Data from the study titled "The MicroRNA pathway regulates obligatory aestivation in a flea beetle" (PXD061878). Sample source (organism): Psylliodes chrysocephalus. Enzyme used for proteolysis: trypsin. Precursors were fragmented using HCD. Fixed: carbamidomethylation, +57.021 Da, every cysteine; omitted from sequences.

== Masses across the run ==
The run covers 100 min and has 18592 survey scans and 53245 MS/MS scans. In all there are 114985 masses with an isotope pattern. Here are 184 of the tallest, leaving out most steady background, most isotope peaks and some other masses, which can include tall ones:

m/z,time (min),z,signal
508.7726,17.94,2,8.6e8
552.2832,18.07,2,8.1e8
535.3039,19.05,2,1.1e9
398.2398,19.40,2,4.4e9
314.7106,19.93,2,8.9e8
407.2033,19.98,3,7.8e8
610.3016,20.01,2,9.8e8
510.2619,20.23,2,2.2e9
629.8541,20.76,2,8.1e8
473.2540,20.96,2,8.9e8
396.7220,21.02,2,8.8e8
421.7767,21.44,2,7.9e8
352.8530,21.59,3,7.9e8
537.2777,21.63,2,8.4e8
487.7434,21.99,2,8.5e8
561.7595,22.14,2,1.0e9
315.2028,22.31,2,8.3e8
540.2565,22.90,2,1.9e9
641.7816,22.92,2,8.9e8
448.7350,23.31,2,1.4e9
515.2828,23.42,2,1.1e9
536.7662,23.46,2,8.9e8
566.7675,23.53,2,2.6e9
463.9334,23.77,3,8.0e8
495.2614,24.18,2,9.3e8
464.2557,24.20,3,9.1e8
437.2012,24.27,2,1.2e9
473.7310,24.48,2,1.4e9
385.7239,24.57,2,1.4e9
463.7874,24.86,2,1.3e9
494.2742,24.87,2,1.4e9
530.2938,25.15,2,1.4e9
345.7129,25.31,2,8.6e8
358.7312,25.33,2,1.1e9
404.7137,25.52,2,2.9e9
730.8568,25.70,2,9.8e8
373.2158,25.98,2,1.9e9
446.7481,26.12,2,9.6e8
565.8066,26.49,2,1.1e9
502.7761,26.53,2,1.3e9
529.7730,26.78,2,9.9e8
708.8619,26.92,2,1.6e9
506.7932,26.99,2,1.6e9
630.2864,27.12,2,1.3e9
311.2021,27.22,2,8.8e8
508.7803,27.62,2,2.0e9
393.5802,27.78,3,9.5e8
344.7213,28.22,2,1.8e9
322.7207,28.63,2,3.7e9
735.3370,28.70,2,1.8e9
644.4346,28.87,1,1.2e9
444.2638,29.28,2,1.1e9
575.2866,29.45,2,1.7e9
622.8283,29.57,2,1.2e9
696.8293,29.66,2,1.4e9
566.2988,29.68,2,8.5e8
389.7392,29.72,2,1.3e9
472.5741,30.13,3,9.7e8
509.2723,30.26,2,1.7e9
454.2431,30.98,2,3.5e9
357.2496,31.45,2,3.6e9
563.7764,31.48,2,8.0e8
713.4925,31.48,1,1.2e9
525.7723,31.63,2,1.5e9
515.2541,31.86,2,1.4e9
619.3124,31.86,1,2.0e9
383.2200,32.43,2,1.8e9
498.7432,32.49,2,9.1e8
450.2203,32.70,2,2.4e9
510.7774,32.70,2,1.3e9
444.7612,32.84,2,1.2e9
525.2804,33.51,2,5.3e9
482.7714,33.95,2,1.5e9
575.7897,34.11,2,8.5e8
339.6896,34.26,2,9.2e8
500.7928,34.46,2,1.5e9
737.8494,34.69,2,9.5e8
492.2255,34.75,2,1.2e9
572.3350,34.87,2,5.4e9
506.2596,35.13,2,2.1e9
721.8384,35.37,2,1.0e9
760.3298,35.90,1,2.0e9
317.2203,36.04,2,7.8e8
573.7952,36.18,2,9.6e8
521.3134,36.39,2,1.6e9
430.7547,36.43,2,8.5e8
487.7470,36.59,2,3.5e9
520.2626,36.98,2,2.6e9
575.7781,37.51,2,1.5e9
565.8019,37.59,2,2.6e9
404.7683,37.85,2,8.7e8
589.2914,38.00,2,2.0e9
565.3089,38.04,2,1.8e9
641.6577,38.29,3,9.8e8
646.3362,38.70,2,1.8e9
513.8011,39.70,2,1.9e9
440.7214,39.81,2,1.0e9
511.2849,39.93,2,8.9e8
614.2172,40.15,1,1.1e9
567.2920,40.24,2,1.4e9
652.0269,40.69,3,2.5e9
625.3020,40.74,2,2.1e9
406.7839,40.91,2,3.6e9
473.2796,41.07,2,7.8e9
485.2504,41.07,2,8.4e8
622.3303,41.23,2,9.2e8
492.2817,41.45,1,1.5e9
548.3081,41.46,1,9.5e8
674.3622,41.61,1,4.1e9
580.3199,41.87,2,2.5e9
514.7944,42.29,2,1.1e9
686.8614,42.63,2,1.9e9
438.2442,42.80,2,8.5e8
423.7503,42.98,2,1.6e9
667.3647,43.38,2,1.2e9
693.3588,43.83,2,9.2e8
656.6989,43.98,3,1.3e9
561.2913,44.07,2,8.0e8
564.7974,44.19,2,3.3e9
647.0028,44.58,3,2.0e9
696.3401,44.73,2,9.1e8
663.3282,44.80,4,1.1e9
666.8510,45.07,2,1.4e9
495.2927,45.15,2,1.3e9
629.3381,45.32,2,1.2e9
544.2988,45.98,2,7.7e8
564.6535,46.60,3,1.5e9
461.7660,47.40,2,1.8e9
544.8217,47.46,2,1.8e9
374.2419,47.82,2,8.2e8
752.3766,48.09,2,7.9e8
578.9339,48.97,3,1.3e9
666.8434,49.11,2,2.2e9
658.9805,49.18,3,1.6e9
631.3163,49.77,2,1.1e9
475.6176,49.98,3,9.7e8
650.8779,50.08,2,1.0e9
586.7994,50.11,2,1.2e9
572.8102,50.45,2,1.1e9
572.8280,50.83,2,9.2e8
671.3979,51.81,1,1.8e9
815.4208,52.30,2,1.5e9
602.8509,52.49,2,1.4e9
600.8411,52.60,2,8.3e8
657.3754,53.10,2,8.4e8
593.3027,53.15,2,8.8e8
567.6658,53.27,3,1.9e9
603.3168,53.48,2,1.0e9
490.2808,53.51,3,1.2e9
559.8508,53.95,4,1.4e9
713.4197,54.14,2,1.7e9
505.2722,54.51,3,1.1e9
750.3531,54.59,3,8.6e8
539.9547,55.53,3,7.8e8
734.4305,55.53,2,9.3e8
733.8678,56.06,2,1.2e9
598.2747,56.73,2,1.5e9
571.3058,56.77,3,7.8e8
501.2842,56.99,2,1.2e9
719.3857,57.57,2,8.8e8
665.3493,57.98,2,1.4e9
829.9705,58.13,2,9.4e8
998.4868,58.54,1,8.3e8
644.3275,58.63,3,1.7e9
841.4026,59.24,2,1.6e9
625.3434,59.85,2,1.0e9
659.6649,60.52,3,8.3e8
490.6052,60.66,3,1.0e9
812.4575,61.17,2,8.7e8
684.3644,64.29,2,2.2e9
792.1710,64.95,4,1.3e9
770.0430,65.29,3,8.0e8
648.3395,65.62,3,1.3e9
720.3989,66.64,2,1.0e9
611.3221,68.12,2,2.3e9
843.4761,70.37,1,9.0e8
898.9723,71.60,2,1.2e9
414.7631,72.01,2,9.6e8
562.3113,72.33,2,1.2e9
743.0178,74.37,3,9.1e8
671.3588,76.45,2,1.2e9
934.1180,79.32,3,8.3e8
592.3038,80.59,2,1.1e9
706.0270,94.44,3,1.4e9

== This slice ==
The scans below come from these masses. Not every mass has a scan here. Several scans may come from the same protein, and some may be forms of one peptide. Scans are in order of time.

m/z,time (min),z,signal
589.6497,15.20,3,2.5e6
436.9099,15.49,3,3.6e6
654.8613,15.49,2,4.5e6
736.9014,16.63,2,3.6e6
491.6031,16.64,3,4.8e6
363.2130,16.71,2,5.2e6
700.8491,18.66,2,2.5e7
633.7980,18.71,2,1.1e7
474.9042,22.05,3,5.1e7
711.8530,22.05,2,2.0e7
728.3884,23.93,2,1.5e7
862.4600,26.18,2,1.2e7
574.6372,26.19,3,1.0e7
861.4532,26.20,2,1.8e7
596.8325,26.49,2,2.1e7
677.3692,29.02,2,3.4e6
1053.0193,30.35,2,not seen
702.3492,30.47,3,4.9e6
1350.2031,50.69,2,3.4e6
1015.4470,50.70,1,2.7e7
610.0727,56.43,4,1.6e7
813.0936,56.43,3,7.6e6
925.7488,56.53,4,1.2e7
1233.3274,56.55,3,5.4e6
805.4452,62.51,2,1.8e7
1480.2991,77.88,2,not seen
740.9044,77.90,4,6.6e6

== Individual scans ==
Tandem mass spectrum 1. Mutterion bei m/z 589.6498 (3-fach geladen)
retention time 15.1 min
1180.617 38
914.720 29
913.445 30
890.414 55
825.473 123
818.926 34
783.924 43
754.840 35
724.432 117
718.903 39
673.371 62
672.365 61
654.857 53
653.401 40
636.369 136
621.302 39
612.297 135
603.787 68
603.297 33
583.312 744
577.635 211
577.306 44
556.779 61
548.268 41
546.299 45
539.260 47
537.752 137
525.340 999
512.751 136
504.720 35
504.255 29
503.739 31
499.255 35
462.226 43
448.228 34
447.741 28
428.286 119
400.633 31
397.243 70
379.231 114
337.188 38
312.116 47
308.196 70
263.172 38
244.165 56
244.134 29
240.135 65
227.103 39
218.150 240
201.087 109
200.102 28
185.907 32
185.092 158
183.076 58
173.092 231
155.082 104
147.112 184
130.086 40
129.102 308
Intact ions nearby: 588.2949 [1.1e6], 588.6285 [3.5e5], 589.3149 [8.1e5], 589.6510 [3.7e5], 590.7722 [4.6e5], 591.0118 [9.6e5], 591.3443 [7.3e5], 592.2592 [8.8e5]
Ion assignments: 147.112: y(1) +K; 218.150: y(2) +A; 428.286: y(4) +PI; 525.340: y(5) +P; 263.172: y(5)(2+); 653.401: y(6) +Q; 724.432: y(7) +A; 825.473: y(8) +T; 1180.617: y(11) +PEE; 654.857: y(12)(2+) +K; 718.903: y(13)(2+) +K; 546.299: y(15)(3+) +AE; 201.087: b(2) +EA; 621.302: b(11)(2+); 129.102: y(1)-H2O; 130.086: y(1)-NH3; 636.369: y(6)-NH3; 183.076: b(2)-H2O; 312.116: b(3)-H2O; 462.226: b(8)-H2O(2+); 512.751: b(9)-H2O(2+); 548.268: b(10)-H2O(2+); 612.297: b(11)-H2O(2+); 173.092: a(2); 583.312: parent-H2O(3+); 200.102: int. AQ; 227.103: int. PE; 308.196: int. PPI; 379.231: int. PPIA
First choice: EAEKKPEETAQPPIAK as its M+1 isotope
How sure: 99%
Next best: -
Source protein: Glycogenin (PSYICH_LOCUS4187, A0A9P0CGW5)

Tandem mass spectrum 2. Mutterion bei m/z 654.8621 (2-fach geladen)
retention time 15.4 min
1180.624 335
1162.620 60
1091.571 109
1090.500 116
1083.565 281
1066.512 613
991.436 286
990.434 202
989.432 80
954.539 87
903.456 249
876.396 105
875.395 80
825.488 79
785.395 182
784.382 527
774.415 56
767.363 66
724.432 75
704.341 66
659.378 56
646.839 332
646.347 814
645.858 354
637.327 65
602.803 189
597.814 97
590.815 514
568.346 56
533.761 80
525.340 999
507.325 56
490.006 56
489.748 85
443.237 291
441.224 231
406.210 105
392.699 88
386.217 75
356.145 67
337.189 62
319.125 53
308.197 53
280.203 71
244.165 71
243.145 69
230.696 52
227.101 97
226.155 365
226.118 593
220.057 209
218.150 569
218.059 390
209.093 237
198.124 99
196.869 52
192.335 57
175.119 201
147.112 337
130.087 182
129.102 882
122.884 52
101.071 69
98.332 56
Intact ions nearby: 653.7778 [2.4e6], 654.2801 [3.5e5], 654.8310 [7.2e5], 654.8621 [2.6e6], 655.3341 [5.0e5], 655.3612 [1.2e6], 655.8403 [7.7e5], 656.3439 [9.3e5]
Ion assignments: 147.112: y(1) +K; 218.150: y(2) +A; 525.340: y(5) +PPI; 724.432: y(7) +AQ; 825.488: y(8) +T; 954.539: y(9) +E; 1083.565: y(10) +E; 1180.624: y(11) +P; 590.815: y(11)(2+); 226.155: b(2) +KP; 784.382: b(7); 392.699: b(7)(2+); 441.224: b(8)(2+) +P; 489.748: b(9)(2+) +P; 1091.571: b(10) +I; 1162.620: b(11) +A; 129.102: y(1)-H2O; 130.087: y(1)-NH3; 337.189: b(3)-H2O; 767.363: b(7)-NH3; 645.858: parent-H2O(2+); 646.347: parent-NH3(2+); 198.124: int. QP-CO; 209.093: int. PE-H2O; 226.118: int. QP; 227.101: int. PE; 308.197: int. PPI; 356.145: int. PEE; 101.071: Imm-Q
First choice: KPEETAQPPIAK
How sure: 99%
Next best: -
Source protein: Glycogenin (PSYICH_LOCUS4187, A0A9P0CGW5)

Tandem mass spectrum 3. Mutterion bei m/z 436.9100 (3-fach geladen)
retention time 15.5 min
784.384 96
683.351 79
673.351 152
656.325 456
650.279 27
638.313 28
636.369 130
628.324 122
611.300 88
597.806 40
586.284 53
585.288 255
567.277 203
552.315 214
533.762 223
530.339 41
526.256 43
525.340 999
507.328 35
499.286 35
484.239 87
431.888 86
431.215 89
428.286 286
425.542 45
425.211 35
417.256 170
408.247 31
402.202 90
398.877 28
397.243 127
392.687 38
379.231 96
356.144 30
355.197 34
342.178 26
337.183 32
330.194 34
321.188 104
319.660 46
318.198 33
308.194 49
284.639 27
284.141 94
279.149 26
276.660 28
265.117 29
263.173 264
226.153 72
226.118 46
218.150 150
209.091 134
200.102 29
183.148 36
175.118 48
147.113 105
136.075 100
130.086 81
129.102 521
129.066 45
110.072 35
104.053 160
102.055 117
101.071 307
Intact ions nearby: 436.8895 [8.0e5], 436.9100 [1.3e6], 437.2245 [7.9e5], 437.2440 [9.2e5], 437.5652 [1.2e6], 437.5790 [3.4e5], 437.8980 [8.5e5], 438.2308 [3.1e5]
The same neutral mass as scan 2, in a different charge state and at about the same time. Shared peaks include scan 2's b(2), b(7), y(1), y(2) and y(5).
Ion assignments: 147.113: y(1) +K; 218.150: y(2) +A; 428.286: y(4) +PI; 525.340: y(5) +P; 263.173: y(5)(2+); 226.153: b(2) +KP; 355.197: b(3) +E; 484.239: b(4) +E; 585.288: b(5) +T; 656.325: b(6) +A; 784.384: b(7) +Q; 129.102: y(1)-H2O; 130.086: y(1)-NH3; 636.369: y(6)-NH3; 337.183: b(3)-H2O; 567.277: b(5)-H2O; 284.141: b(5)-H2O(2+); 638.313: b(6)-H2O; 319.660: b(6)-H2O(2+); 200.102: int. AQ; 226.118: int. QP; 308.194: int. PPI; 356.144: int. PEE; 379.231: int. PPIA; 101.071: Imm-Q; 102.055: Imm-E
First choice: KPEETAQPPIAK
How sure: 99%
Next best: -
Source protein: Glycogenin (PSYICH_LOCUS4187, A0A9P0CGW5)

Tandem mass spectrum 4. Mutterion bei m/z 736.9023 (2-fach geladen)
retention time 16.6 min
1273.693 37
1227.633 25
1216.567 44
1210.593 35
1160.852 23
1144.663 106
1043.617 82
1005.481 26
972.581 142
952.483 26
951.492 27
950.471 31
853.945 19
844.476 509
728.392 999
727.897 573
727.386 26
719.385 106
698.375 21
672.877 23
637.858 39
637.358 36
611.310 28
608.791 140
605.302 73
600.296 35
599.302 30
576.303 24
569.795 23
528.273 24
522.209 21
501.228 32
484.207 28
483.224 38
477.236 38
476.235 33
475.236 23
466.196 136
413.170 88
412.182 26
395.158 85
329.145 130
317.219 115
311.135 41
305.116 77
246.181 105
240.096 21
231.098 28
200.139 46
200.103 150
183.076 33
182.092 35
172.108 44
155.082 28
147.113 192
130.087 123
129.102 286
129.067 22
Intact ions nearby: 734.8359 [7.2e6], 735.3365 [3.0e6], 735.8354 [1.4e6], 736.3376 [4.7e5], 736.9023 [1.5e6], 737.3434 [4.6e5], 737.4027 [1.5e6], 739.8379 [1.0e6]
Ion assignments: 147.113: y(1) +K; 246.181: y(2) +V; 317.219: y(3) +A; 844.476: y(8); 972.581: y(9) +K; 1043.617: y(10) +A; 1144.663: y(11) +T; 1273.693: y(12) +E; 637.358: y(12)(2+); 672.877: y(13)(2+) +A; 200.103: b(2) +QA; 329.145: b(3) +E; 501.228: b(5) +TA; 1227.633: b(12); 129.102: y(1)-H2O; 130.087: y(1)-NH3; 182.092: b(2)-H2O; 183.076: b(2)-NH3; 311.135: b(3)-H2O; 412.182: b(4)-H2O; 413.170: b(4)-NH3; 483.224: b(5)-H2O; 484.207: b(5)-NH3; 611.310: b(6)-H2O; 569.795: b(11)-H2O(2+); 1210.593: b(12)-NH3; 605.302: b(12)-H2O(2+); 172.108: a(2); 727.897: parent-H2O(2+); 728.392: parent-NH3(2+); 200.139: int. AK; 231.098: int. ET; 599.302: int. PLSTEA; 637.858: y(12)(2+) M+1
First choice: QAETAKPLSTEAVK
How sure: 99%
Next best: -
Source protein: Glycogenin (PSYICH_LOCUS4187, A0A9P0CGW5)

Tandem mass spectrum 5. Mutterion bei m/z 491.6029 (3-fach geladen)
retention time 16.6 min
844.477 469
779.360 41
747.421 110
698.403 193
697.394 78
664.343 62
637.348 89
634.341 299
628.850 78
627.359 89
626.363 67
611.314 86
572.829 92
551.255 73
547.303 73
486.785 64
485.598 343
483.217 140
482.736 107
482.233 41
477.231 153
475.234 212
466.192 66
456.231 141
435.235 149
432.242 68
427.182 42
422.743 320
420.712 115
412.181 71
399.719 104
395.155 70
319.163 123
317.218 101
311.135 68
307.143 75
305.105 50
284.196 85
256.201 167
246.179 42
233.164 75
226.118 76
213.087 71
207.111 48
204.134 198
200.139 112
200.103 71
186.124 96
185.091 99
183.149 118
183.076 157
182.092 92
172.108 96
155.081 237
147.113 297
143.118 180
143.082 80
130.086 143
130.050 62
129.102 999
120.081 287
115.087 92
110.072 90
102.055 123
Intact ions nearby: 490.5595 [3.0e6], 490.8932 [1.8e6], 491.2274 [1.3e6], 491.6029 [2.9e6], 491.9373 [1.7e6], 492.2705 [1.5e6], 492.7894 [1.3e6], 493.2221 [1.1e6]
Same neutral mass as scan 4, in a different charge state and at about the same time. The peaks in common include that scan's b(2), y(1), y(2), y(3), y(8) and y(12)(2+).
Ion assignments: 147.113: y(1) +K; 246.179: y(2) +V; 317.218: y(3) +A; 547.303: y(5) +TE; 634.341: y(6) +S; 747.421: y(7) +L; 844.477: y(8) +P; 422.743: y(8)(2+); 486.785: y(9)(2+) +K; 572.829: y(11)(2+) +TA; 637.348: y(12)(2+) +E; 200.103: b(2) +QA; 129.102: y(1)-H2O; 130.086: y(1)-NH3; 628.850: y(12)-NH3(2+); 182.092: b(2)-H2O; 183.076: b(2)-NH3; 311.135: b(3)-H2O; 412.181: b(4)-H2O; 483.217: b(5)-H2O; 611.314: b(6)-H2O; 172.108: a(2); 485.598: parent-H2O(3+); 102.055: Imm-E
First choice: QAETAKPLSTEAVK
How sure: 99%
Next best: -
Source protein: Glycogenin (PSYICH_LOCUS4187, A0A9P0CGW5)

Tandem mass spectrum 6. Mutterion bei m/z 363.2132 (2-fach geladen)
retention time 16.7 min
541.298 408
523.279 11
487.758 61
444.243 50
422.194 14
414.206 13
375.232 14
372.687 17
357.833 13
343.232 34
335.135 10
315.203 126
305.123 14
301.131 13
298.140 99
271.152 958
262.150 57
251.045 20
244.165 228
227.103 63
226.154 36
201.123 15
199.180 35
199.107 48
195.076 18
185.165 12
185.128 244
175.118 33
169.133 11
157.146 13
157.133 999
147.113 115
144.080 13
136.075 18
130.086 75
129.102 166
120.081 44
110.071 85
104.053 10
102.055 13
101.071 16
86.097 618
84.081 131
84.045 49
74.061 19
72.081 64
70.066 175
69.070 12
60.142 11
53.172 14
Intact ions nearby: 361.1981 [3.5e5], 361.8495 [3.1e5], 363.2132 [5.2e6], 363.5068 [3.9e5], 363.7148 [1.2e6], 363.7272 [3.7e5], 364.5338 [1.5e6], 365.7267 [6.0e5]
Ion assignments: 147.113: y(1) +K; 244.165: y(2) +P; 315.203: y(3) +A; 444.243: y(4) +E; 541.298: y(5) +P; 271.152: y(5)(2+); 185.128: b(2) +AI; 129.102: y(1)-H2O; 130.086: y(1)-NH3; 226.154: y(2)-H2O; 262.150: y(5)-H2O(2+); 157.133: a(2); 199.107: int. PE-CO; 227.103: int. PE; 298.140: int. PEA; 70.066: Imm-P; 84.045: Imm-E-H2O; 84.081: Imm-K-NH3; 86.097: Imm-L/I; 102.055: Imm-E
First choice: AIPEAPK
How sure: 90%
Next best: -
Source protein: Glycogenin (PSYICH_LOCUS4187, A0A9P0CGW5)

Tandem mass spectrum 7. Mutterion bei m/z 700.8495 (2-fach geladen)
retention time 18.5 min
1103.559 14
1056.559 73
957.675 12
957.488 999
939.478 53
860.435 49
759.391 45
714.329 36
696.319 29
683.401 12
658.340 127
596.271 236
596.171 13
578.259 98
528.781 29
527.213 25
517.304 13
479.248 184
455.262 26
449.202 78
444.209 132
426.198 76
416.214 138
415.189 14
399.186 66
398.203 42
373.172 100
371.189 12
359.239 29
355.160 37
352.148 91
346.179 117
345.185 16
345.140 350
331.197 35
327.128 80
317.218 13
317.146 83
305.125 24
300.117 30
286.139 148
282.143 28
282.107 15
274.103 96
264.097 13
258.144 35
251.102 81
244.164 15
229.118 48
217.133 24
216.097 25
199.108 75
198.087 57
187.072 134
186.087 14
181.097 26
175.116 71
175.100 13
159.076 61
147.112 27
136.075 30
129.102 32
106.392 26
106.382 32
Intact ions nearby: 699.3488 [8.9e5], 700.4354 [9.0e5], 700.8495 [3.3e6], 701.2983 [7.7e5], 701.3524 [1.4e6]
Ion assignments: 147.112: y(1) +K; 244.164: y(2) +P; 331.197: y(3) +S; 658.340: y(6) +PTE; 759.391: y(7) +T; 860.435: y(8) +T; 957.488: y(9) +P; 479.248: y(9)(2+); 1056.559: y(10) +V; 528.781: y(10)(2+); 159.076: b(2) +AS; 216.097: b(3) +G; 345.140: b(4) +E; 444.209: b(5) +V; 129.102: y(1)-H2O; 371.189: y(7)-H2O(2+); 939.478: y(9)-H2O; 198.087: b(3)-H2O; 327.128: b(4)-H2O; 426.198: b(5)-H2O; 317.146: a(4); 416.214: a(5); 181.097: int. PT-H2O; 187.072: int. GE; 199.108: int. PT; 229.118: int. EV; 274.103: int. SGE; 286.139: int. GEV; 373.172: int. SGEV
First choice: ASGEVPTTPTESPK
How sure: 99%
Next best: -
Source protein: Glycogenin (PSYICH_LOCUS4187, A0A9P0CGW5)

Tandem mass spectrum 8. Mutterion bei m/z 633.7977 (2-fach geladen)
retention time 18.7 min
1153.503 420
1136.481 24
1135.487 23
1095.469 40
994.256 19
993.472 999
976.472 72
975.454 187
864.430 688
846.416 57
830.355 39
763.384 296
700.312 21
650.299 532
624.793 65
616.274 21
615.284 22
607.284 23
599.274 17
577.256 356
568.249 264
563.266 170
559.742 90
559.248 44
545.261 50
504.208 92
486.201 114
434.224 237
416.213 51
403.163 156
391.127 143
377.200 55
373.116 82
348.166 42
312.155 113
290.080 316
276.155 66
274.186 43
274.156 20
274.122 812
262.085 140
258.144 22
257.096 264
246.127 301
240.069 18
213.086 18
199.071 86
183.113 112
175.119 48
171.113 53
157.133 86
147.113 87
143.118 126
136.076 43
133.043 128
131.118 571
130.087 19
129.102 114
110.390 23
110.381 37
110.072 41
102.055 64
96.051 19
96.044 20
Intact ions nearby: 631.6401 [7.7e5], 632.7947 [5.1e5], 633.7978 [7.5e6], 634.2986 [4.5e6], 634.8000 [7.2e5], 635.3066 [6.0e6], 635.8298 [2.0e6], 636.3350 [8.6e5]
Ion assignments: 147.113: y(1) +K; 276.155: y(2) +E; 377.200: y(3) +T; 434.224: y(4) +G; 563.266: y(5) +E; 650.299: y(6) +S; 763.384: y(7) +L; 864.430: y(8) +T; 993.472: y(9) +E; 1153.503: y(10) +C; 577.256: y(10)(2+); 274.122: b(2) +IC; 403.163: b(3) +E; 504.208: b(4) +T; 129.102: y(1)-H2O; 130.087: y(1)-NH3; 258.144: y(2)-H2O; 416.213: y(4)-H2O; 545.261: y(5)-H2O; 846.416: y(8)-H2O; 975.454: y(9)-H2O; 1135.487: y(10)-H2O; 1136.481: y(10)-NH3; 568.249: y(10)-H2O(2+); 486.201: b(4)-H2O; 246.127: a(2); 624.793: parent-H2O(2+); 262.085: int. CE-CO; 290.080: int. CE; 373.116: int. CET-H2O; 391.127: int. CET; 102.055: Imm-E; 133.043: Imm-C(cam)
First choice: ICETLSEGTEK
How sure: 99%
Next best: -
Source protein: Glycogenin (PSYICH_LOCUS4187, A0A9P0CGW5)

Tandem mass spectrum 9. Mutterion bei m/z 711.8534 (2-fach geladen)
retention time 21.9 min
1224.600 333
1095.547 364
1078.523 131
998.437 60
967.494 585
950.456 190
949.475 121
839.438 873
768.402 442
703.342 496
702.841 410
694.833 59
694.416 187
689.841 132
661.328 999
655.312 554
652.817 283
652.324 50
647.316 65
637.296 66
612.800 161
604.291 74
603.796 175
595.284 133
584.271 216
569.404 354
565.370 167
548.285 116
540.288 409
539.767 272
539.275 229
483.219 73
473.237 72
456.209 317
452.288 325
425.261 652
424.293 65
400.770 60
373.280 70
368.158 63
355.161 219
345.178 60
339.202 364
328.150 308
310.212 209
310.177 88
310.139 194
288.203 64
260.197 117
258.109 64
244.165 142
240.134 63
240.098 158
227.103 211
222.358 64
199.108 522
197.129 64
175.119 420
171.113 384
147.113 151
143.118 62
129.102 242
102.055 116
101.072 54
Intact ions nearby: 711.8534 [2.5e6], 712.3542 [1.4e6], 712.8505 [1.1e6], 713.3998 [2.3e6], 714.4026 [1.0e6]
Ion assignments: 175.119: y(1) +R; 288.203: y(2) +L; 425.261: y(3) +H; 540.288: y(4) +D; 839.438: y(7) +ALD; 967.494: y(8) +Q; 1095.547: y(9) +Q; 548.285: y(9)(2+); 1224.600: y(10) +E; 612.800: y(10)(2+); 661.328: y(11)(2+) +P; 199.108: b(2) +TP; 328.150: b(3) +E; 456.209: b(4) +Q; 584.271: b(5) +Q; 655.312: b(6) +A; 998.437: b(9) +LDD; 949.475: y(8)-H2O; 1078.523: y(9)-NH3; 539.275: y(9)-H2O(2+); 539.767: y(9)-NH3(2+); 603.796: y(10)-H2O(2+); 604.291: y(10)-NH3(2+); 652.324: y(11)-H2O(2+); 652.817: y(11)-NH3(2+); 310.139: b(3)-H2O; 637.296: b(6)-H2O; 171.113: a(2); 702.841: parent-H2O(2+); 703.342: parent-NH3(2+); 227.103: int. PE; 240.098: int. EQ-H2O; 258.109: int. EQ; 355.161: int. PEQ; 483.219: int. PEQQ; 101.072: Imm-Q; 102.055: Imm-E
First choice: TPEQQALDDHLR
How sure: 99%
Next best: -
Source protein: Glycogenin (PSYICH_LOCUS4187, A0A9P0CGW5)

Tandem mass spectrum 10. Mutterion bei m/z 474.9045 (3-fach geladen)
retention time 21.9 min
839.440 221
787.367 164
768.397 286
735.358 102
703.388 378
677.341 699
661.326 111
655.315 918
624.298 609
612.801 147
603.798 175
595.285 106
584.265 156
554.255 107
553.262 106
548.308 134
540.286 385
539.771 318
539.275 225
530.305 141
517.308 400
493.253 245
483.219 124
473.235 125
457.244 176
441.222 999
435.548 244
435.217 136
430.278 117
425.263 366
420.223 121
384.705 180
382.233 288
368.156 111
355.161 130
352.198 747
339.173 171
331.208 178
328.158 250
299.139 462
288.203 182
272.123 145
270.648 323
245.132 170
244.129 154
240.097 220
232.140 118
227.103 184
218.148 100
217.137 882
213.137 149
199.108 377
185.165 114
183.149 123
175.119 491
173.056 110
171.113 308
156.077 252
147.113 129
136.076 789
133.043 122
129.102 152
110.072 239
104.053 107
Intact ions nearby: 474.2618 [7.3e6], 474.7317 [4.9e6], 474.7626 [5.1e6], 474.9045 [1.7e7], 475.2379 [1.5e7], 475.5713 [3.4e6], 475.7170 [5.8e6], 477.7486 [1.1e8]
Same neutral mass as scan 9, in a different charge state and at about the same time. The peaks in common include scan 9's b(6), y(1), y(2), y(3), y(4), y(7), y(10)(2+) and y(11)(2+).
Ion assignments: 175.119: y(1) +R; 288.203: y(2) +L; 425.263: y(3) +H; 213.137: y(3)(2+); 540.286: y(4) +D; 270.648: y(4)(2+); 328.158: y(5)(2+) +D; 384.705: y(6)(2+) +L; 839.440: y(7) +A; 420.223: y(7)(2+); 612.801: y(10)(2+) +EQQ; 661.326: y(11)(2+) +P; 441.222: y(11)(3+); 199.108: b(2) +TP; 584.265: b(5) +EQQ; 655.315: b(6) +A; 768.397: b(7) +L; 539.275: y(9)-H2O(2+); 539.771: y(9)-NH3(2+); 603.798: y(10)-H2O(2+); 171.113: a(2); 355.161: int. PEQ; 483.219: int. PEQQ; 554.255: int. PEQQA; 110.072: Imm-H
First choice: TPEQQALDDHLR
How sure: 99%
Next best: -
Source protein: Glycogenin (PSYICH_LOCUS4187, A0A9P0CGW5)

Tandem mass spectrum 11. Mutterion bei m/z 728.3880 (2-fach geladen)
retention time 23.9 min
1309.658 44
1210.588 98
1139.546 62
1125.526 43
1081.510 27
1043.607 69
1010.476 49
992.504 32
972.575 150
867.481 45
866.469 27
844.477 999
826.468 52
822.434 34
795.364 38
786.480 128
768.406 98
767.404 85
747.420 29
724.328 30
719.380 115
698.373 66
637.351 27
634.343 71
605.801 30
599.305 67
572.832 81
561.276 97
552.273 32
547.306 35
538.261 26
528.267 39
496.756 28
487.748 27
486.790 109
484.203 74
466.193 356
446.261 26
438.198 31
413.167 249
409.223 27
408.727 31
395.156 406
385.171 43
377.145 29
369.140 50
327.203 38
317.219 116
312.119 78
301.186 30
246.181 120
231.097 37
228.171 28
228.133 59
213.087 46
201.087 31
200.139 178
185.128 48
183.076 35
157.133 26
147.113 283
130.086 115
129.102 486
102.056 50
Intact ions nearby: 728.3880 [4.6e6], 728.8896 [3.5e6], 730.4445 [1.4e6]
Compared with scan 5, this peptide measures about 17.03 Da lighter. Shared peaks include scan 5's y(3), y(5), y(6), y(7), y(8), y(9)(2+), y(11)(2+) and y(12)(2+). Moved by the same mass: scan 5's b(2) to 183.076.
Ion assignments: 147.113: y(1) +K; 246.181: y(2) +V; 317.219: y(3) +A; 446.261: y(4) +E; 547.306: y(5) +T; 634.343: y(6) +S; 747.420: y(7) +L; 844.477: y(8) +P; 972.575: y(9) +K; 486.790: y(9)(2+); 1043.607: y(10) +A; 572.832: y(11)(2+) +T; 637.351: y(12)(2+) +E; 183.076: b(2) +[-17.0265]-QA; 312.119: b(3) +E; 413.167: b(4) +T; 484.203: b(5) +A; 822.434: b(8) +KPL; 1139.546: b(11) +STE; 1210.588: b(12) +A; 605.801: b(12)(2+); 1309.658: b(13) +V; 129.102: y(1)-H2O; 130.086: y(1)-NH3; 228.171: y(2)-H2O; 826.468: y(8)-H2O; 395.156: b(4)-H2O; 466.193: b(5)-H2O; 992.504: b(10)-H2O; 496.756: b(10)-H2O(2+); 561.276: b(11)-H2O(2+); 385.171: a(4); 719.380: parent-H2O(2+); 200.139: int. AK; 201.087: int. AE; 213.087: int. ET-H2O; 231.097: int. ET; 301.186: int. TAK; 528.267: int. PLSTE; 599.305: int. PLSTEA; 102.056: Imm-E
First choice: [-17.0265]-QAETAKPLSTEAVK
How sure: 99%
Next best: -
Source protein: Glycogenin (PSYICH_LOCUS4187, A0A9P0CGW5)

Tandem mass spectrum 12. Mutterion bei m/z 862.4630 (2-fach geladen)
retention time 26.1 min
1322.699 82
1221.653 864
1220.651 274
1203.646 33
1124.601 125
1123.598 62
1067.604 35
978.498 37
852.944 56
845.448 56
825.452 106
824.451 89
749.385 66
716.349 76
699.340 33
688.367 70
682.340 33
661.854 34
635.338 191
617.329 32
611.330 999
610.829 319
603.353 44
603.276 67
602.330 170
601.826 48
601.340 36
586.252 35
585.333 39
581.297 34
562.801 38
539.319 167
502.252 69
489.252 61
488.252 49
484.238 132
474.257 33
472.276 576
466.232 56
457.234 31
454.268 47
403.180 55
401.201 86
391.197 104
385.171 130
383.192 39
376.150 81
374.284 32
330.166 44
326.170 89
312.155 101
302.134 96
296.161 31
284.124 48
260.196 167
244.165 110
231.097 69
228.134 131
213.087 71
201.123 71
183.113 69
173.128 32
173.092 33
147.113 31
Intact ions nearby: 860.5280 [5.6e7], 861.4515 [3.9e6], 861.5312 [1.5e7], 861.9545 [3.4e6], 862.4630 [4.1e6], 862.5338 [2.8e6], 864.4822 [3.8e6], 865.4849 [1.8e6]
Ion assignments: 147.113: y(1) +K; 244.165: y(2) +P; 539.319: y(5) +PPT; 824.451: y(8) +PST; 1123.598: y(11) +PTT; 1220.651: y(12) +P; 610.829: y(12)(2+); 201.123: b(2) +VT; 330.166: b(3) +E; 401.201: b(4) +A; 502.252: b(5) +T; 601.826: y(12)-H2O(2+); 183.113: b(2)-H2O; 312.155: b(3)-H2O; 383.192: b(4)-H2O; 484.238: b(5)-H2O; 581.297: b(6)-H2O; 173.128: a(2); 474.257: a(5); 852.944: parent-NH3(2+); 284.124: int. TEA-H2O; 296.161: int. TPP; 302.134: int. TEA; 403.180: int. TEAT; 602.330: y(12)-H2O(2+) M+1; 611.330: y(12)(2+) M+1; 825.452: y(8) M+1; 1124.601: y(11) M+1; 1221.653: y(12) M+1
First choice: VTEATPPTTPSTPPTPK as its M+2 isotope
How sure: 90%
Next best: -
Source protein: Glycogenin (PSYICH_LOCUS4187, A0A9P0CGW5)

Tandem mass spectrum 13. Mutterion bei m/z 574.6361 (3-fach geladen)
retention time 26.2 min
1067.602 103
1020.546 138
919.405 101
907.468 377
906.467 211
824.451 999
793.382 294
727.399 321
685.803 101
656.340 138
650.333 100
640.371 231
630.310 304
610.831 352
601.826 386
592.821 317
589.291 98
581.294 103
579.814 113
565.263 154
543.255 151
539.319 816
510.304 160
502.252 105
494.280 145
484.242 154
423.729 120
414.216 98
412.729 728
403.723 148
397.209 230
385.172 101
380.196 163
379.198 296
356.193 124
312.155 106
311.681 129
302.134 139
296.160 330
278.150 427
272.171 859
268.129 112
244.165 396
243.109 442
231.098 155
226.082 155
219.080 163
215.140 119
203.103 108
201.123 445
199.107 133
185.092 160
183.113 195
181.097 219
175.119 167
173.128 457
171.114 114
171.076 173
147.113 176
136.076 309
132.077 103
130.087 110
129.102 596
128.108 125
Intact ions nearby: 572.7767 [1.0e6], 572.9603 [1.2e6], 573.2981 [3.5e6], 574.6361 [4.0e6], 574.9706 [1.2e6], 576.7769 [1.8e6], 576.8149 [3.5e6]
Ion assignments: 147.113: y(1) +K; 244.165: y(2) +P; 539.319: y(5) +PPT; 640.371: y(6) +T; 727.399: y(7) +S; 824.451: y(8) +P; 412.729: y(8)(2+); 610.831: y(12)(2+); 201.123: b(2) +VT; 502.252: b(5) +EAT; 129.102: y(1)-H2O; 130.087: y(1)-NH3; 311.681: y(6)-H2O(2+); 403.723: y(8)-H2O(2+); 601.826: y(12)-H2O(2+); 183.113: b(2)-H2O; 312.155: b(3)-H2O; 484.242: b(5)-H2O; 581.294: b(6)-H2O; 173.128: a(2); 171.114: int. TP-CO; 181.097: int. TP-H2O; 185.092: int. PS; 199.107: int. TP; 203.103: int. TT; 231.098: int. TE; 278.150: int. TPP-H2O; 296.160: int. TPP; 302.134: int. TEA; 397.209: int. TPPT
First choice: VTEATPPTTPSTPPTPK
How sure: 99%
Next best: -
Source protein: Glycogenin (PSYICH_LOCUS4187, A0A9P0CGW5)

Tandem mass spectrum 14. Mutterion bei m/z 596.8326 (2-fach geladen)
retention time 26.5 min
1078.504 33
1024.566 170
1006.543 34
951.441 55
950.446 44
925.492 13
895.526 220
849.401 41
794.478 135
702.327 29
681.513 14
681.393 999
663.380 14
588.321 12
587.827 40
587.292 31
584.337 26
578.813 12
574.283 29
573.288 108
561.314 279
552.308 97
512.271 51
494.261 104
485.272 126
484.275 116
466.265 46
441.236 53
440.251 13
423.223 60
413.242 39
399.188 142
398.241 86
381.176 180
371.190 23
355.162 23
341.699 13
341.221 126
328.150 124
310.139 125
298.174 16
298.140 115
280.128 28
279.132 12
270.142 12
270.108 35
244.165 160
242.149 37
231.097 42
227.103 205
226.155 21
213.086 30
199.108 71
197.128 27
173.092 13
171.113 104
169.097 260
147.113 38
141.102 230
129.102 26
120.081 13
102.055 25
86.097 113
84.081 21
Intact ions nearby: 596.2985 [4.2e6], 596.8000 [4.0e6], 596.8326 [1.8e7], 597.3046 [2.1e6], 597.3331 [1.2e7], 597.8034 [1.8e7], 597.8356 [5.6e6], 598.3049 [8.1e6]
Ion assignments: 147.113: y(1) +K; 244.165: y(2) +P; 341.221: y(3) +P; 398.241: y(4) +G; 485.272: y(5) +S; 584.337: y(6) +V; 681.393: y(7) +P; 794.478: y(8) +I; 895.526: y(9) +T; 1024.566: y(10) +E; 561.314: y(11)(2+) +P; 169.097: b(2) +AP; 298.140: b(3) +E; 399.188: b(4) +T; 512.271: b(5) +I; 129.102: y(1)-H2O; 226.155: y(2)-H2O; 663.380: y(7)-H2O; 552.308: y(11)-H2O(2+); 280.128: b(3)-H2O; 381.176: b(4)-H2O; 494.261: b(5)-H2O; 141.102: a(2); 270.142: a(3); 371.190: a(4); 484.275: a(5); 587.827: parent-H2O(2+); 588.321: parent-NH3(2+); 197.128: int. PV; 199.108: int. PE-CO; 213.086: int. ET-H2O; 227.103: int. PE; 231.097: int. ET; 310.139: int. PET-H2O; 328.150: int. PET; 441.236: int. PETI; 84.081: Imm-K-NH3; 86.097: Imm-L/I; 102.055: Imm-E
First choice: APETIPVSGPPK
How sure: 99%
Next best: -
Source protein: Glycogenin (PSYICH_LOCUS4187, A0A9P0CGW5)

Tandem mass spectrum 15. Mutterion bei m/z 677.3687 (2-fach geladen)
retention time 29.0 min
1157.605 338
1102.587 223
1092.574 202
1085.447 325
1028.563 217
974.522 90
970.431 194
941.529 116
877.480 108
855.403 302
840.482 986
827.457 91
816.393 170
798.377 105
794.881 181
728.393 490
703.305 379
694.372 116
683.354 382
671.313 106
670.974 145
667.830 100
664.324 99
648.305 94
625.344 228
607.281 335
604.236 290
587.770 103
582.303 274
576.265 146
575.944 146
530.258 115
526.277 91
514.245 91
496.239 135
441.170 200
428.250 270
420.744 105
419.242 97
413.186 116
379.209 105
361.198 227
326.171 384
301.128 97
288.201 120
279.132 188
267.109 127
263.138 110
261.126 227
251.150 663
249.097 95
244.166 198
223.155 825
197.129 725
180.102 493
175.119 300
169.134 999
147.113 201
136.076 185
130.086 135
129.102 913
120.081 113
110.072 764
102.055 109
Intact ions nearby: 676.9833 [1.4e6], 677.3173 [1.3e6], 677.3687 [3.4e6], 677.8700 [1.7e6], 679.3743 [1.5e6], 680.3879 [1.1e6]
Ion assignments: 147.113: y(1) +K; 840.482: y(8); 420.744: y(8)(2+); 941.529: y(9) +T; 1028.563: y(10) +S; 1157.605: y(11) +E; 197.129: b(2) +PV; 326.171: b(3) +E; 514.245: b(5) +ST; 129.102: y(1)-H2O; 130.086: y(1)-NH3; 496.239: b(5)-H2O; 169.134: a(2); 102.055: Imm-E
First choice: PVESTPPSEGLIK
How sure: 80%
Next best: -
Source protein: Glycogenin (PSYICH_LOCUS4187, A0A9P0CGW5), if the peptide is right

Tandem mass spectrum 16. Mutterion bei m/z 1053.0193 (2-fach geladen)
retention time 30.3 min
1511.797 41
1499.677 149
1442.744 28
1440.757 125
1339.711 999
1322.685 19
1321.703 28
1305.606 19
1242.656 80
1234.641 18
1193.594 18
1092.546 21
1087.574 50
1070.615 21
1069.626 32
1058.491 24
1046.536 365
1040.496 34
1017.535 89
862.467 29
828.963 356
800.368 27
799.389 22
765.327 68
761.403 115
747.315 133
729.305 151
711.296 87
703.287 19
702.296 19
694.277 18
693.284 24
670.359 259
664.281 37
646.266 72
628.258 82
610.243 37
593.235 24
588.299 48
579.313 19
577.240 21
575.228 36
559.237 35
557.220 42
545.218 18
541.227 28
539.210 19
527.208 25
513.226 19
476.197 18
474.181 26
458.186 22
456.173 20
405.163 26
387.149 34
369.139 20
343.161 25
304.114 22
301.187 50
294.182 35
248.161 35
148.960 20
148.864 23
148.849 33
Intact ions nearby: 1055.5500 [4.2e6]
Ion assignments: 248.161: y(2) +TK; 761.403: y(7); 1046.536: y(10) +PST; 1242.656: y(12) +PV; 1339.711: y(13) +P; 670.359: y(13)(2+); 1440.757: y(14) +T; 1511.797: y(15) +A; 405.163: b(4); 593.235: b(6) +ST; 664.281: b(7) +A; 765.327: b(8) +T; 1058.491: b(11) +PPV; 1321.703: y(13)-H2O; 1322.685: y(13)-NH3; 387.149: b(4)-H2O; 474.181: b(5)-H2O; 575.228: b(6)-H2O; 646.266: b(7)-H2O; 747.315: b(8)-H2O; 1040.496: b(11)-H2O; 294.182: int. PPV; 304.114: int. SSE; 579.313: int. PPVPST
First choice: TSSESTATPPVPSTPSTEVTK as its M+1 isotope
How sure: 90%
Next best: -
Source protein: Glycogenin (PSYICH_LOCUS4187, A0A9P0CGW5)

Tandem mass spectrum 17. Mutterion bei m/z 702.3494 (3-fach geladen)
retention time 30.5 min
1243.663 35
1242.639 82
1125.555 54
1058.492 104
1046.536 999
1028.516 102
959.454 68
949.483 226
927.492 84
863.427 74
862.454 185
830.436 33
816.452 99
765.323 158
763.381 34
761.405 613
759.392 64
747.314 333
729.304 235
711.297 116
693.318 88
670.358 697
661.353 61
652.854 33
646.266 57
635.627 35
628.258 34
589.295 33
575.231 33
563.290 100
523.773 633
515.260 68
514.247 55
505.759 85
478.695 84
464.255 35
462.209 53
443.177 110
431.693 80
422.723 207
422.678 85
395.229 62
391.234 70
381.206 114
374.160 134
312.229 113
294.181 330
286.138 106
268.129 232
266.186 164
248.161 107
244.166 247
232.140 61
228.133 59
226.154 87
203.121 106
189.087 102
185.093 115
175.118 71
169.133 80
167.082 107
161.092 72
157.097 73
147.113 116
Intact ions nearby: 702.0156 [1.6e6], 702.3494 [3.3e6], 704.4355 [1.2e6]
Ion assignments: 147.113: y(1) +K; 248.161: y(2) +T; 761.405: y(7); 381.206: y(7)(2+); 862.454: y(8) +T; 949.483: y(9) +S; 1046.536: y(10) +P; 523.773: y(10)(2+); 1242.639: y(12) +PV; 670.358: y(13)(2+) +P; 189.087: b(2) +TS; 765.323: b(8); 1058.492: b(11) +PPV; 422.723: y(8)-H2O(2+); 1028.516: y(10)-H2O; 515.260: y(10)-NH3(2+); 661.353: y(13)-H2O(2+); 575.231: b(6)-H2O; 646.266: b(7)-H2O; 747.314: b(8)-H2O; 161.092: a(2); 157.097: int. PS-CO; 167.082: int. PS-H2O; 185.093: int. PS; 268.129: int. PST-H2O; 286.138: int. PST; 294.181: int. PPV; 391.234: int. PPVP; 395.229: int. TPPV
First choice: TSSESTATPPVPSTPSTEVTK as its M+1 isotope
How sure: 90%
Next best: -
Source protein: Glycogenin (PSYICH_LOCUS4187, A0A9P0CGW5)

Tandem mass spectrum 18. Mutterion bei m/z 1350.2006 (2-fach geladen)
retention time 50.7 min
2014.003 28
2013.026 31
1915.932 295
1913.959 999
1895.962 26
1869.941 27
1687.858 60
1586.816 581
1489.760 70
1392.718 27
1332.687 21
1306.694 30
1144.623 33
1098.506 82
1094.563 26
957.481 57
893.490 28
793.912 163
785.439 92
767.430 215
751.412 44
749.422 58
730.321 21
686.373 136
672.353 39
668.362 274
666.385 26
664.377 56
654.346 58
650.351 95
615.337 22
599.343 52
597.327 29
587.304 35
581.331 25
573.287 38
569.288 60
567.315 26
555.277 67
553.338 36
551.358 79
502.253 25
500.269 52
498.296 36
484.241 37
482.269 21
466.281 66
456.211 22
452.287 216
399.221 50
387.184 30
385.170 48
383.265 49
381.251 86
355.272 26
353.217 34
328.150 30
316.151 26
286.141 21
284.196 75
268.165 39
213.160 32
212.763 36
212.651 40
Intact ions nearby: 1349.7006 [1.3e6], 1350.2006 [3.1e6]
Ion assignments: 466.281: y(4); 567.315: y(5) +T; 664.377: y(6) +P; 751.412: y(7) +S; 893.490: y(9) +AA; 1392.718: y(14); 1489.760: y(15) +P; 1586.816: y(16) +P; 793.912: y(16)(2+); 1687.858: y(17) +T; 1913.959: y(19) +PE; 957.481: y(19)(2+); 2013.026: y(20) +V; 213.160: b(2) +VL; 284.196: b(3) +A; 383.265: b(4) +V; 498.296: b(5) +D; 599.343: b(6) +T; 686.373: b(7) +S; 785.439: b(8) +V; 1306.694: b(13); 1895.962: y(19)-H2O; 581.331: b(6)-H2O; 668.362: b(7)-H2O; 767.430: b(8)-H2O; 1094.563: b(11)-H2O; 355.272: a(4); 286.141: int. AVD; 316.151: int. VDT; 328.150: int. PET; 399.221: int. LAVD
First choice: VLAVDTSVPETPPPATTEAASPTPPPR as its M+1 isotope
How sure: 99%
Next best: -
Source protein: Glycogenin (PSYICH_LOCUS4187, A0A9P0CGW5)

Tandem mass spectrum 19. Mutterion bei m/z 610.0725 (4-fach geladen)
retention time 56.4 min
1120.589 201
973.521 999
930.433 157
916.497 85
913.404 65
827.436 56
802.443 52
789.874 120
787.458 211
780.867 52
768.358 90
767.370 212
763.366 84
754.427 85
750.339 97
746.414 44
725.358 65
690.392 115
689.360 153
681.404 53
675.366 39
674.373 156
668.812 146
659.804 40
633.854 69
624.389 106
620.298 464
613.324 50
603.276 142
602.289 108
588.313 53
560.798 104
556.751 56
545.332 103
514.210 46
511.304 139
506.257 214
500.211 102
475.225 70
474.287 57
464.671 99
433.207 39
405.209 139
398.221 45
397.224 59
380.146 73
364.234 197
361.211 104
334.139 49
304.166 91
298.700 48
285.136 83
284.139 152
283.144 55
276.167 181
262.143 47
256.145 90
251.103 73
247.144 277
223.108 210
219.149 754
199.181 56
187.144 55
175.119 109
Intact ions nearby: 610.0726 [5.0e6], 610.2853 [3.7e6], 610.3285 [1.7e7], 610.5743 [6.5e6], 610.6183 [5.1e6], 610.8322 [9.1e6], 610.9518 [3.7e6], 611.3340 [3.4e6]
Ion assignments: 175.119: y(1) +R; 276.167: y(2) +T; 405.209: y(3) +E; 506.257: y(4) +T; 620.298: y(5) +N; 767.370: y(6) +F; 930.433: y(7) +Y; 364.234: b(3) +IIH; 511.304: b(4) +F; 624.389: b(5) +I; 681.404: b(6) +G; 633.854: b(11)(2+); 690.392: b(12)(2+) +L; 754.427: b(13)(2+) +Q; 602.289: y(5)-H2O; 603.276: y(5)-NH3; 750.339: y(6)-NH3; 913.404: y(7)-NH3; 827.436: b(14)-NH3(2+); 199.181: a(2); 397.224: int. PWL; 398.221: int. IHF
First choice: IIHFIGSSKPWLQYFNTETR
How sure: 99%
Next best: -
Source protein: Glycogenin (PSYICH_LOCUS4187, A0A9P0CGW5)
Probably co-isolated: VFGELEAIVDK [z=2] - 247.144: b(2); 304.166: b(3); 361.211: y(3); 433.207: b(4); 545.332: y(5); 674.373: y(6); 787.458: y(7); 916.497: y(8); 973.521: y(9); 1120.589: y(10)

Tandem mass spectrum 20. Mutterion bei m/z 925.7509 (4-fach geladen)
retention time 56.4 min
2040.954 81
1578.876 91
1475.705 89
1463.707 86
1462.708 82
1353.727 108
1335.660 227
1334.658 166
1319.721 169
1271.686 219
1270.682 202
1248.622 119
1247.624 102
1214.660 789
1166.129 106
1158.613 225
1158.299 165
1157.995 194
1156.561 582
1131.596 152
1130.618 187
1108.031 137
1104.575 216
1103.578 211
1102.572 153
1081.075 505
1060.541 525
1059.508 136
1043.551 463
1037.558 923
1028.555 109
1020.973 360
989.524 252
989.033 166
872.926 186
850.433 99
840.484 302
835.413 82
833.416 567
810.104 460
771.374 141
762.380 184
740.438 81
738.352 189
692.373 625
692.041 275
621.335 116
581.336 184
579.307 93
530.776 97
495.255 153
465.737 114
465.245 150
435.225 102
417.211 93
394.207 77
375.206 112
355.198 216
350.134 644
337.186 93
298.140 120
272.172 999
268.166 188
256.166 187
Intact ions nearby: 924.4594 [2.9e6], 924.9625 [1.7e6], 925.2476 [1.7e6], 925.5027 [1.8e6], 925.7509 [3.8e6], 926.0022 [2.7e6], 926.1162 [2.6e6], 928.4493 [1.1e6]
Ion assignments: 840.484: y(8); 1028.555: y(10) +ST; 579.307: y(11)(2+) +E; 1353.727: y(13) +PV; 1578.876: y(15) +PK; 989.033: y(19)(2+); 1037.558: y(20)(2+) +P; 692.041: y(20)(3+); 1081.075: y(21)(2+) +S; 1130.618: y(22)(2+) +V; 1166.129: y(23)(2+) +A; 1214.660: y(24)(2+) +P; 810.104: y(24)(3+); 1319.721: y(26)(2+) +PL; 621.335: b(6); 692.373: b(7) +A; 1060.541: b(11); 1270.682: b(13) +PL; 268.166: int. PAV; 298.140: int. APE; 355.198: int. PAVS; 394.207: int. QPPA; 465.245: int. PPAQA; 1271.686: b(13) M+1
First choice: VQPPAQAPEAAPLPAVSPPTEAPKPVESTPPSEGLIK as its M+2 isotope
How sure: 90%
Next best: -
Source protein: Glycogenin (PSYICH_LOCUS4187, A0A9P0CGW5)

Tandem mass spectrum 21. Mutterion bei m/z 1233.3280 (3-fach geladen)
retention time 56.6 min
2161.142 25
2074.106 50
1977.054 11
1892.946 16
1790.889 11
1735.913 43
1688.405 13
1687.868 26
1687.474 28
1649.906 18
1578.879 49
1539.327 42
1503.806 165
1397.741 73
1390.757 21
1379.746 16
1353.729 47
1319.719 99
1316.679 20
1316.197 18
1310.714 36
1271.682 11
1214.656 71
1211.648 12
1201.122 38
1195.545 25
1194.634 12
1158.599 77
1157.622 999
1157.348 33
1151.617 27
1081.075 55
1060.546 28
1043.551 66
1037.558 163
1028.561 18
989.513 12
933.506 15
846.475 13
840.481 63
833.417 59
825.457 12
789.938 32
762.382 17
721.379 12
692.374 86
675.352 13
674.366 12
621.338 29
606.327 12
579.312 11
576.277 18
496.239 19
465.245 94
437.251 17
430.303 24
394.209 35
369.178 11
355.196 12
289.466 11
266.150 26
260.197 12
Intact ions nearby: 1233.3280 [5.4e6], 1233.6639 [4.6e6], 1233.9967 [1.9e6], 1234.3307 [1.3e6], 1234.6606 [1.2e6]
Ion assignments: 260.197: y(2) +IK; 430.303: y(4) +GL; 840.481: y(8); 1028.561: y(10) +ST; 579.312: y(11)(2+) +E; 1353.729: y(13) +PV; 1578.879: y(15) +PK; 789.938: y(15)(2+); 1649.906: y(16) +A; 825.457: y(16)(2+); 1977.054: y(19) +PTE; 2074.106: y(20) +P; 1037.558: y(20)(2+); 2161.142: y(21) +S; 1081.075: y(21)(2+); 1214.656: y(24)(2+) +PAV; 1319.719: y(26)(2+) +PL; 1390.757: y(28)(2+) +AA; 1503.806: y(30)(2+) +PE; 1539.327: y(31)(2+) +A; 1735.913: y(35)(2+); 1157.622: y(35)(3+); 621.338: b(6); 692.374: b(7) +A; 989.513: b(10) +PEA; 1060.546: b(11) +A; 1310.714: y(26)-H2O(2+); 674.366: b(7)-H2O; 675.352: b(7)-NH3; 266.150: int. PPA; 355.196: int. PAVS; 369.178: int. APEA; 394.209: int. QPPA; 465.245: int. PPAQA; 496.239: int. PPTEA
First choice: VQPPAQAPEAAPLPAVSPPTEAPKPVESTPPSEGLIK
How sure: 99%
Next best: -
Source protein: Glycogenin (PSYICH_LOCUS4187, A0A9P0CGW5)

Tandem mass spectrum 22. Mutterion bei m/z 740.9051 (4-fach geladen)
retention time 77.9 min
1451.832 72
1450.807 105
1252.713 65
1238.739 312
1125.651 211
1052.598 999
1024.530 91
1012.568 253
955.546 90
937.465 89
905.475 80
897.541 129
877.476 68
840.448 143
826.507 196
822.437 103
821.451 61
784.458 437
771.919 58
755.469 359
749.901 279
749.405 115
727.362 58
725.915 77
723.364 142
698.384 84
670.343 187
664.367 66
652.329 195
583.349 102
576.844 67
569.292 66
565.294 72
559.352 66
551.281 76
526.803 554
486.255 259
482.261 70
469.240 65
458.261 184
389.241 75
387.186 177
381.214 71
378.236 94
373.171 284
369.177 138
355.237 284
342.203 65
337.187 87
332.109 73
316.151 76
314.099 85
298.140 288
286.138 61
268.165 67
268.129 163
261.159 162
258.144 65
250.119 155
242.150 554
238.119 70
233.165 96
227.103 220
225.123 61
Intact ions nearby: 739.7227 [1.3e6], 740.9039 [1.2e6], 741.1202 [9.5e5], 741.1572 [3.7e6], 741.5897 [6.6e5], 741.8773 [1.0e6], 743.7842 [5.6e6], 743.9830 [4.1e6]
Ion assignments: 389.241: y(3) +LEK; 559.352: y(5) +AV; 755.469: y(7) +PV; 378.236: y(7)(2+); 826.507: y(8) +A; 955.546: y(9) +E; 1052.598: y(10) +P; 526.803: y(10)(2+); 583.349: y(11)(2+) +L; 1252.713: y(12) +S; 1450.807: y(14) +PT; 725.915: y(14)(2+); 258.144: b(3) +AVS; 373.171: b(4) +D; 486.255: b(5) +I; 840.448: b(9); 565.294: b(6)-H2O; 723.364: b(8)-H2O; 822.437: b(9)-H2O; 458.261: a(5); 268.129: int. PTS-H2O; 268.165: int. APV; 286.138: int. PTS; 298.140: int. PEA; 316.151: int. SDI; 342.203: int. VLE; 369.177: int. PEAA; 387.186: int. TPTS; 569.292: int. PEAASI
First choice: AVSDIPASVPEAASITPTSLPEAPVAVLEK as its M+1 isotope
How sure: 90%
Next best: -
Source protein: Glycogenin (PSYICH_LOCUS4187, A0A9P0CGW5)

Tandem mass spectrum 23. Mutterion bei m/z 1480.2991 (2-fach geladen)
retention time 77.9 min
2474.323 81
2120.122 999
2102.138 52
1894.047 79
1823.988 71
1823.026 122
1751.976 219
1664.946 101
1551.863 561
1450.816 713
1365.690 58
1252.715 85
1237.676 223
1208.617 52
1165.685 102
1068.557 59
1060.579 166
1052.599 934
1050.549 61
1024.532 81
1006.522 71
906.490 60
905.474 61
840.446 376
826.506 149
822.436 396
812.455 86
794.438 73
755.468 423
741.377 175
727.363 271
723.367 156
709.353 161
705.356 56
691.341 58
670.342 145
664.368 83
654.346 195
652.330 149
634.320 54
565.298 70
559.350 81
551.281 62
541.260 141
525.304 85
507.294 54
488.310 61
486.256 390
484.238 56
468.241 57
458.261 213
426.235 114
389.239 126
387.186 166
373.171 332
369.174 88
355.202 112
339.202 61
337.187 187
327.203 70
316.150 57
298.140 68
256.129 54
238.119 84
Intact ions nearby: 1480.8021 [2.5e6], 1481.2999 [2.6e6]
Ion assignments: 389.239: y(3) +LEK; 488.310: y(4) +V; 559.350: y(5) +A; 755.468: y(7) +PV; 826.506: y(8) +A; 1052.599: y(10) +PE; 1165.685: y(11) +L; 1252.715: y(12) +S; 1450.816: y(14) +PT; 1551.863: y(15) +T; 1664.946: y(16) +I; 1751.976: y(17) +S; 1823.026: y(18) +A; 1894.047: y(19) +A; 1060.579: y(21)(2+) +PE; 2474.323: y(25); 1237.676: y(25)(2+); 373.171: b(4); 486.256: b(5) +I; 654.346: b(7) +PA; 741.377: b(8) +S; 840.446: b(9) +V; 1208.617: b(13); 2102.138: y(21)-H2O; 468.241: b(5)-H2O; 565.298: b(6)-H2O; 723.367: b(8)-H2O; 822.436: b(9)-H2O; 458.261: a(5); 812.455: a(9); 238.119: int. PAS-H2O; 256.129: int. PAS; 298.140: int. PEA; 316.150: int. SDI; 339.202: int. APVA; 369.174: int. PEAA; 387.186: int. TPTS
First choice: AVSDIPASVPEAASITPTSLPEAPVAVLEK
How sure: 99%
Next best: -
Source protein: Glycogenin (PSYICH_LOCUS4187, A0A9P0CGW5)

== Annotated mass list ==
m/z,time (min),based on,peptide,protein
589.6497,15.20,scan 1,EAEKKPEETAQPPIAK as its M+1 isotope,Glycogenin (A0A9P0CGW5)
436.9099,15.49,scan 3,KPEETAQPPIAK,Glycogenin (A0A9P0CGW5)
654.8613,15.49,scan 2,KPEETAQPPIAK,Glycogenin (A0A9P0CGW5)
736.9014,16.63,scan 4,QAETAKPLSTEAVK,Glycogenin (A0A9P0CGW5)
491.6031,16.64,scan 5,QAETAKPLSTEAVK,Glycogenin (A0A9P0CGW5)
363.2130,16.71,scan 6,AIPEAPK,Glycogenin (A0A9P0CGW5)
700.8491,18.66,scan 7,ASGEVPTTPTESPK,Glycogenin (A0A9P0CGW5)
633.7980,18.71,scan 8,ICETLSEGTEK,Glycogenin (A0A9P0CGW5)
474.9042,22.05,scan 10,TPEQQALDDHLR,Glycogenin (A0A9P0CGW5)
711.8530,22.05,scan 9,TPEQQALDDHLR,Glycogenin (A0A9P0CGW5)
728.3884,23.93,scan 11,[-17.0265]-QAETAKPLSTEAVK,Glycogenin (A0A9P0CGW5)
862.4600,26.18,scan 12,VTEATPPTTPSTPPTPK as its M+2 isotope,Glycogenin (A0A9P0CGW5)
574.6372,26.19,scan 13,VTEATPPTTPSTPPTPK,Glycogenin (A0A9P0CGW5)
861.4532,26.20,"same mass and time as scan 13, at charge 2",VTEATPPTTPSTPPTPK,Glycogenin (A0A9P0CGW5)
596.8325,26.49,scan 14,APETIPVSGPPK,Glycogenin (A0A9P0CGW5)
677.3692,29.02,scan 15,PVESTPPSEGLIK (uncertain),"Glycogenin (A0A9P0CGW5), if the peptide is right"
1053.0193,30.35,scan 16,TSSESTATPPVPSTPSTEVTK as its M+1 isotope,Glycogenin (A0A9P0CGW5)
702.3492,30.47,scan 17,TSSESTATPPVPSTPSTEVTK as its M+1 isotope,Glycogenin (A0A9P0CGW5)
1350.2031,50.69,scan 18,VLAVDTSVPETPPPATTEAASPTPPPR as its M+1 isotope,Glycogenin (A0A9P0CGW5)
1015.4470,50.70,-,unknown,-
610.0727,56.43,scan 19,IIHFIGSSKPWLQYFNTETR,Glycogenin (A0A9P0CGW5)
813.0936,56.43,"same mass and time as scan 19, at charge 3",IIHFIGSSKPWLQYFNTETR,Glycogenin (A0A9P0CGW5)
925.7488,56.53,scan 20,VQPPAQAPEAAPLPAVSPPTEAPKPVESTPPSEGLIK as its M+2 isotope,Glycogenin (A0A9P0CGW5)
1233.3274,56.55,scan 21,VQPPAQAPEAAPLPAVSPPTEAPKPVESTPPSEGLIK,Glycogenin (A0A9P0CGW5)
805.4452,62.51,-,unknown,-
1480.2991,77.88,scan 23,AVSDIPASVPEAASITPTSLPEAPVAVLEK,Glycogenin (A0A9P0CGW5)
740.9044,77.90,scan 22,AVSDIPASVPEAASITPTSLPEAPVAVLEK as its M+1 isotope,Glycogenin (A0A9P0CGW5)

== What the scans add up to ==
- Scans 1, 2, 3, 4, 5, 6, 7, 8, 9, 10, 11, 12, 13, 14, 16, 17, 18, 19, 20, 21, 22 and 23: 14 peptides of Glycogenin (PSYICH_LOCUS4187, A0A9P0CGW5). These scans cover residues 58-77, 437-448, 472-531, 661-697, 802-836, 879-892 and 896-955 of its 969 residues. Scan 15 may belong here too.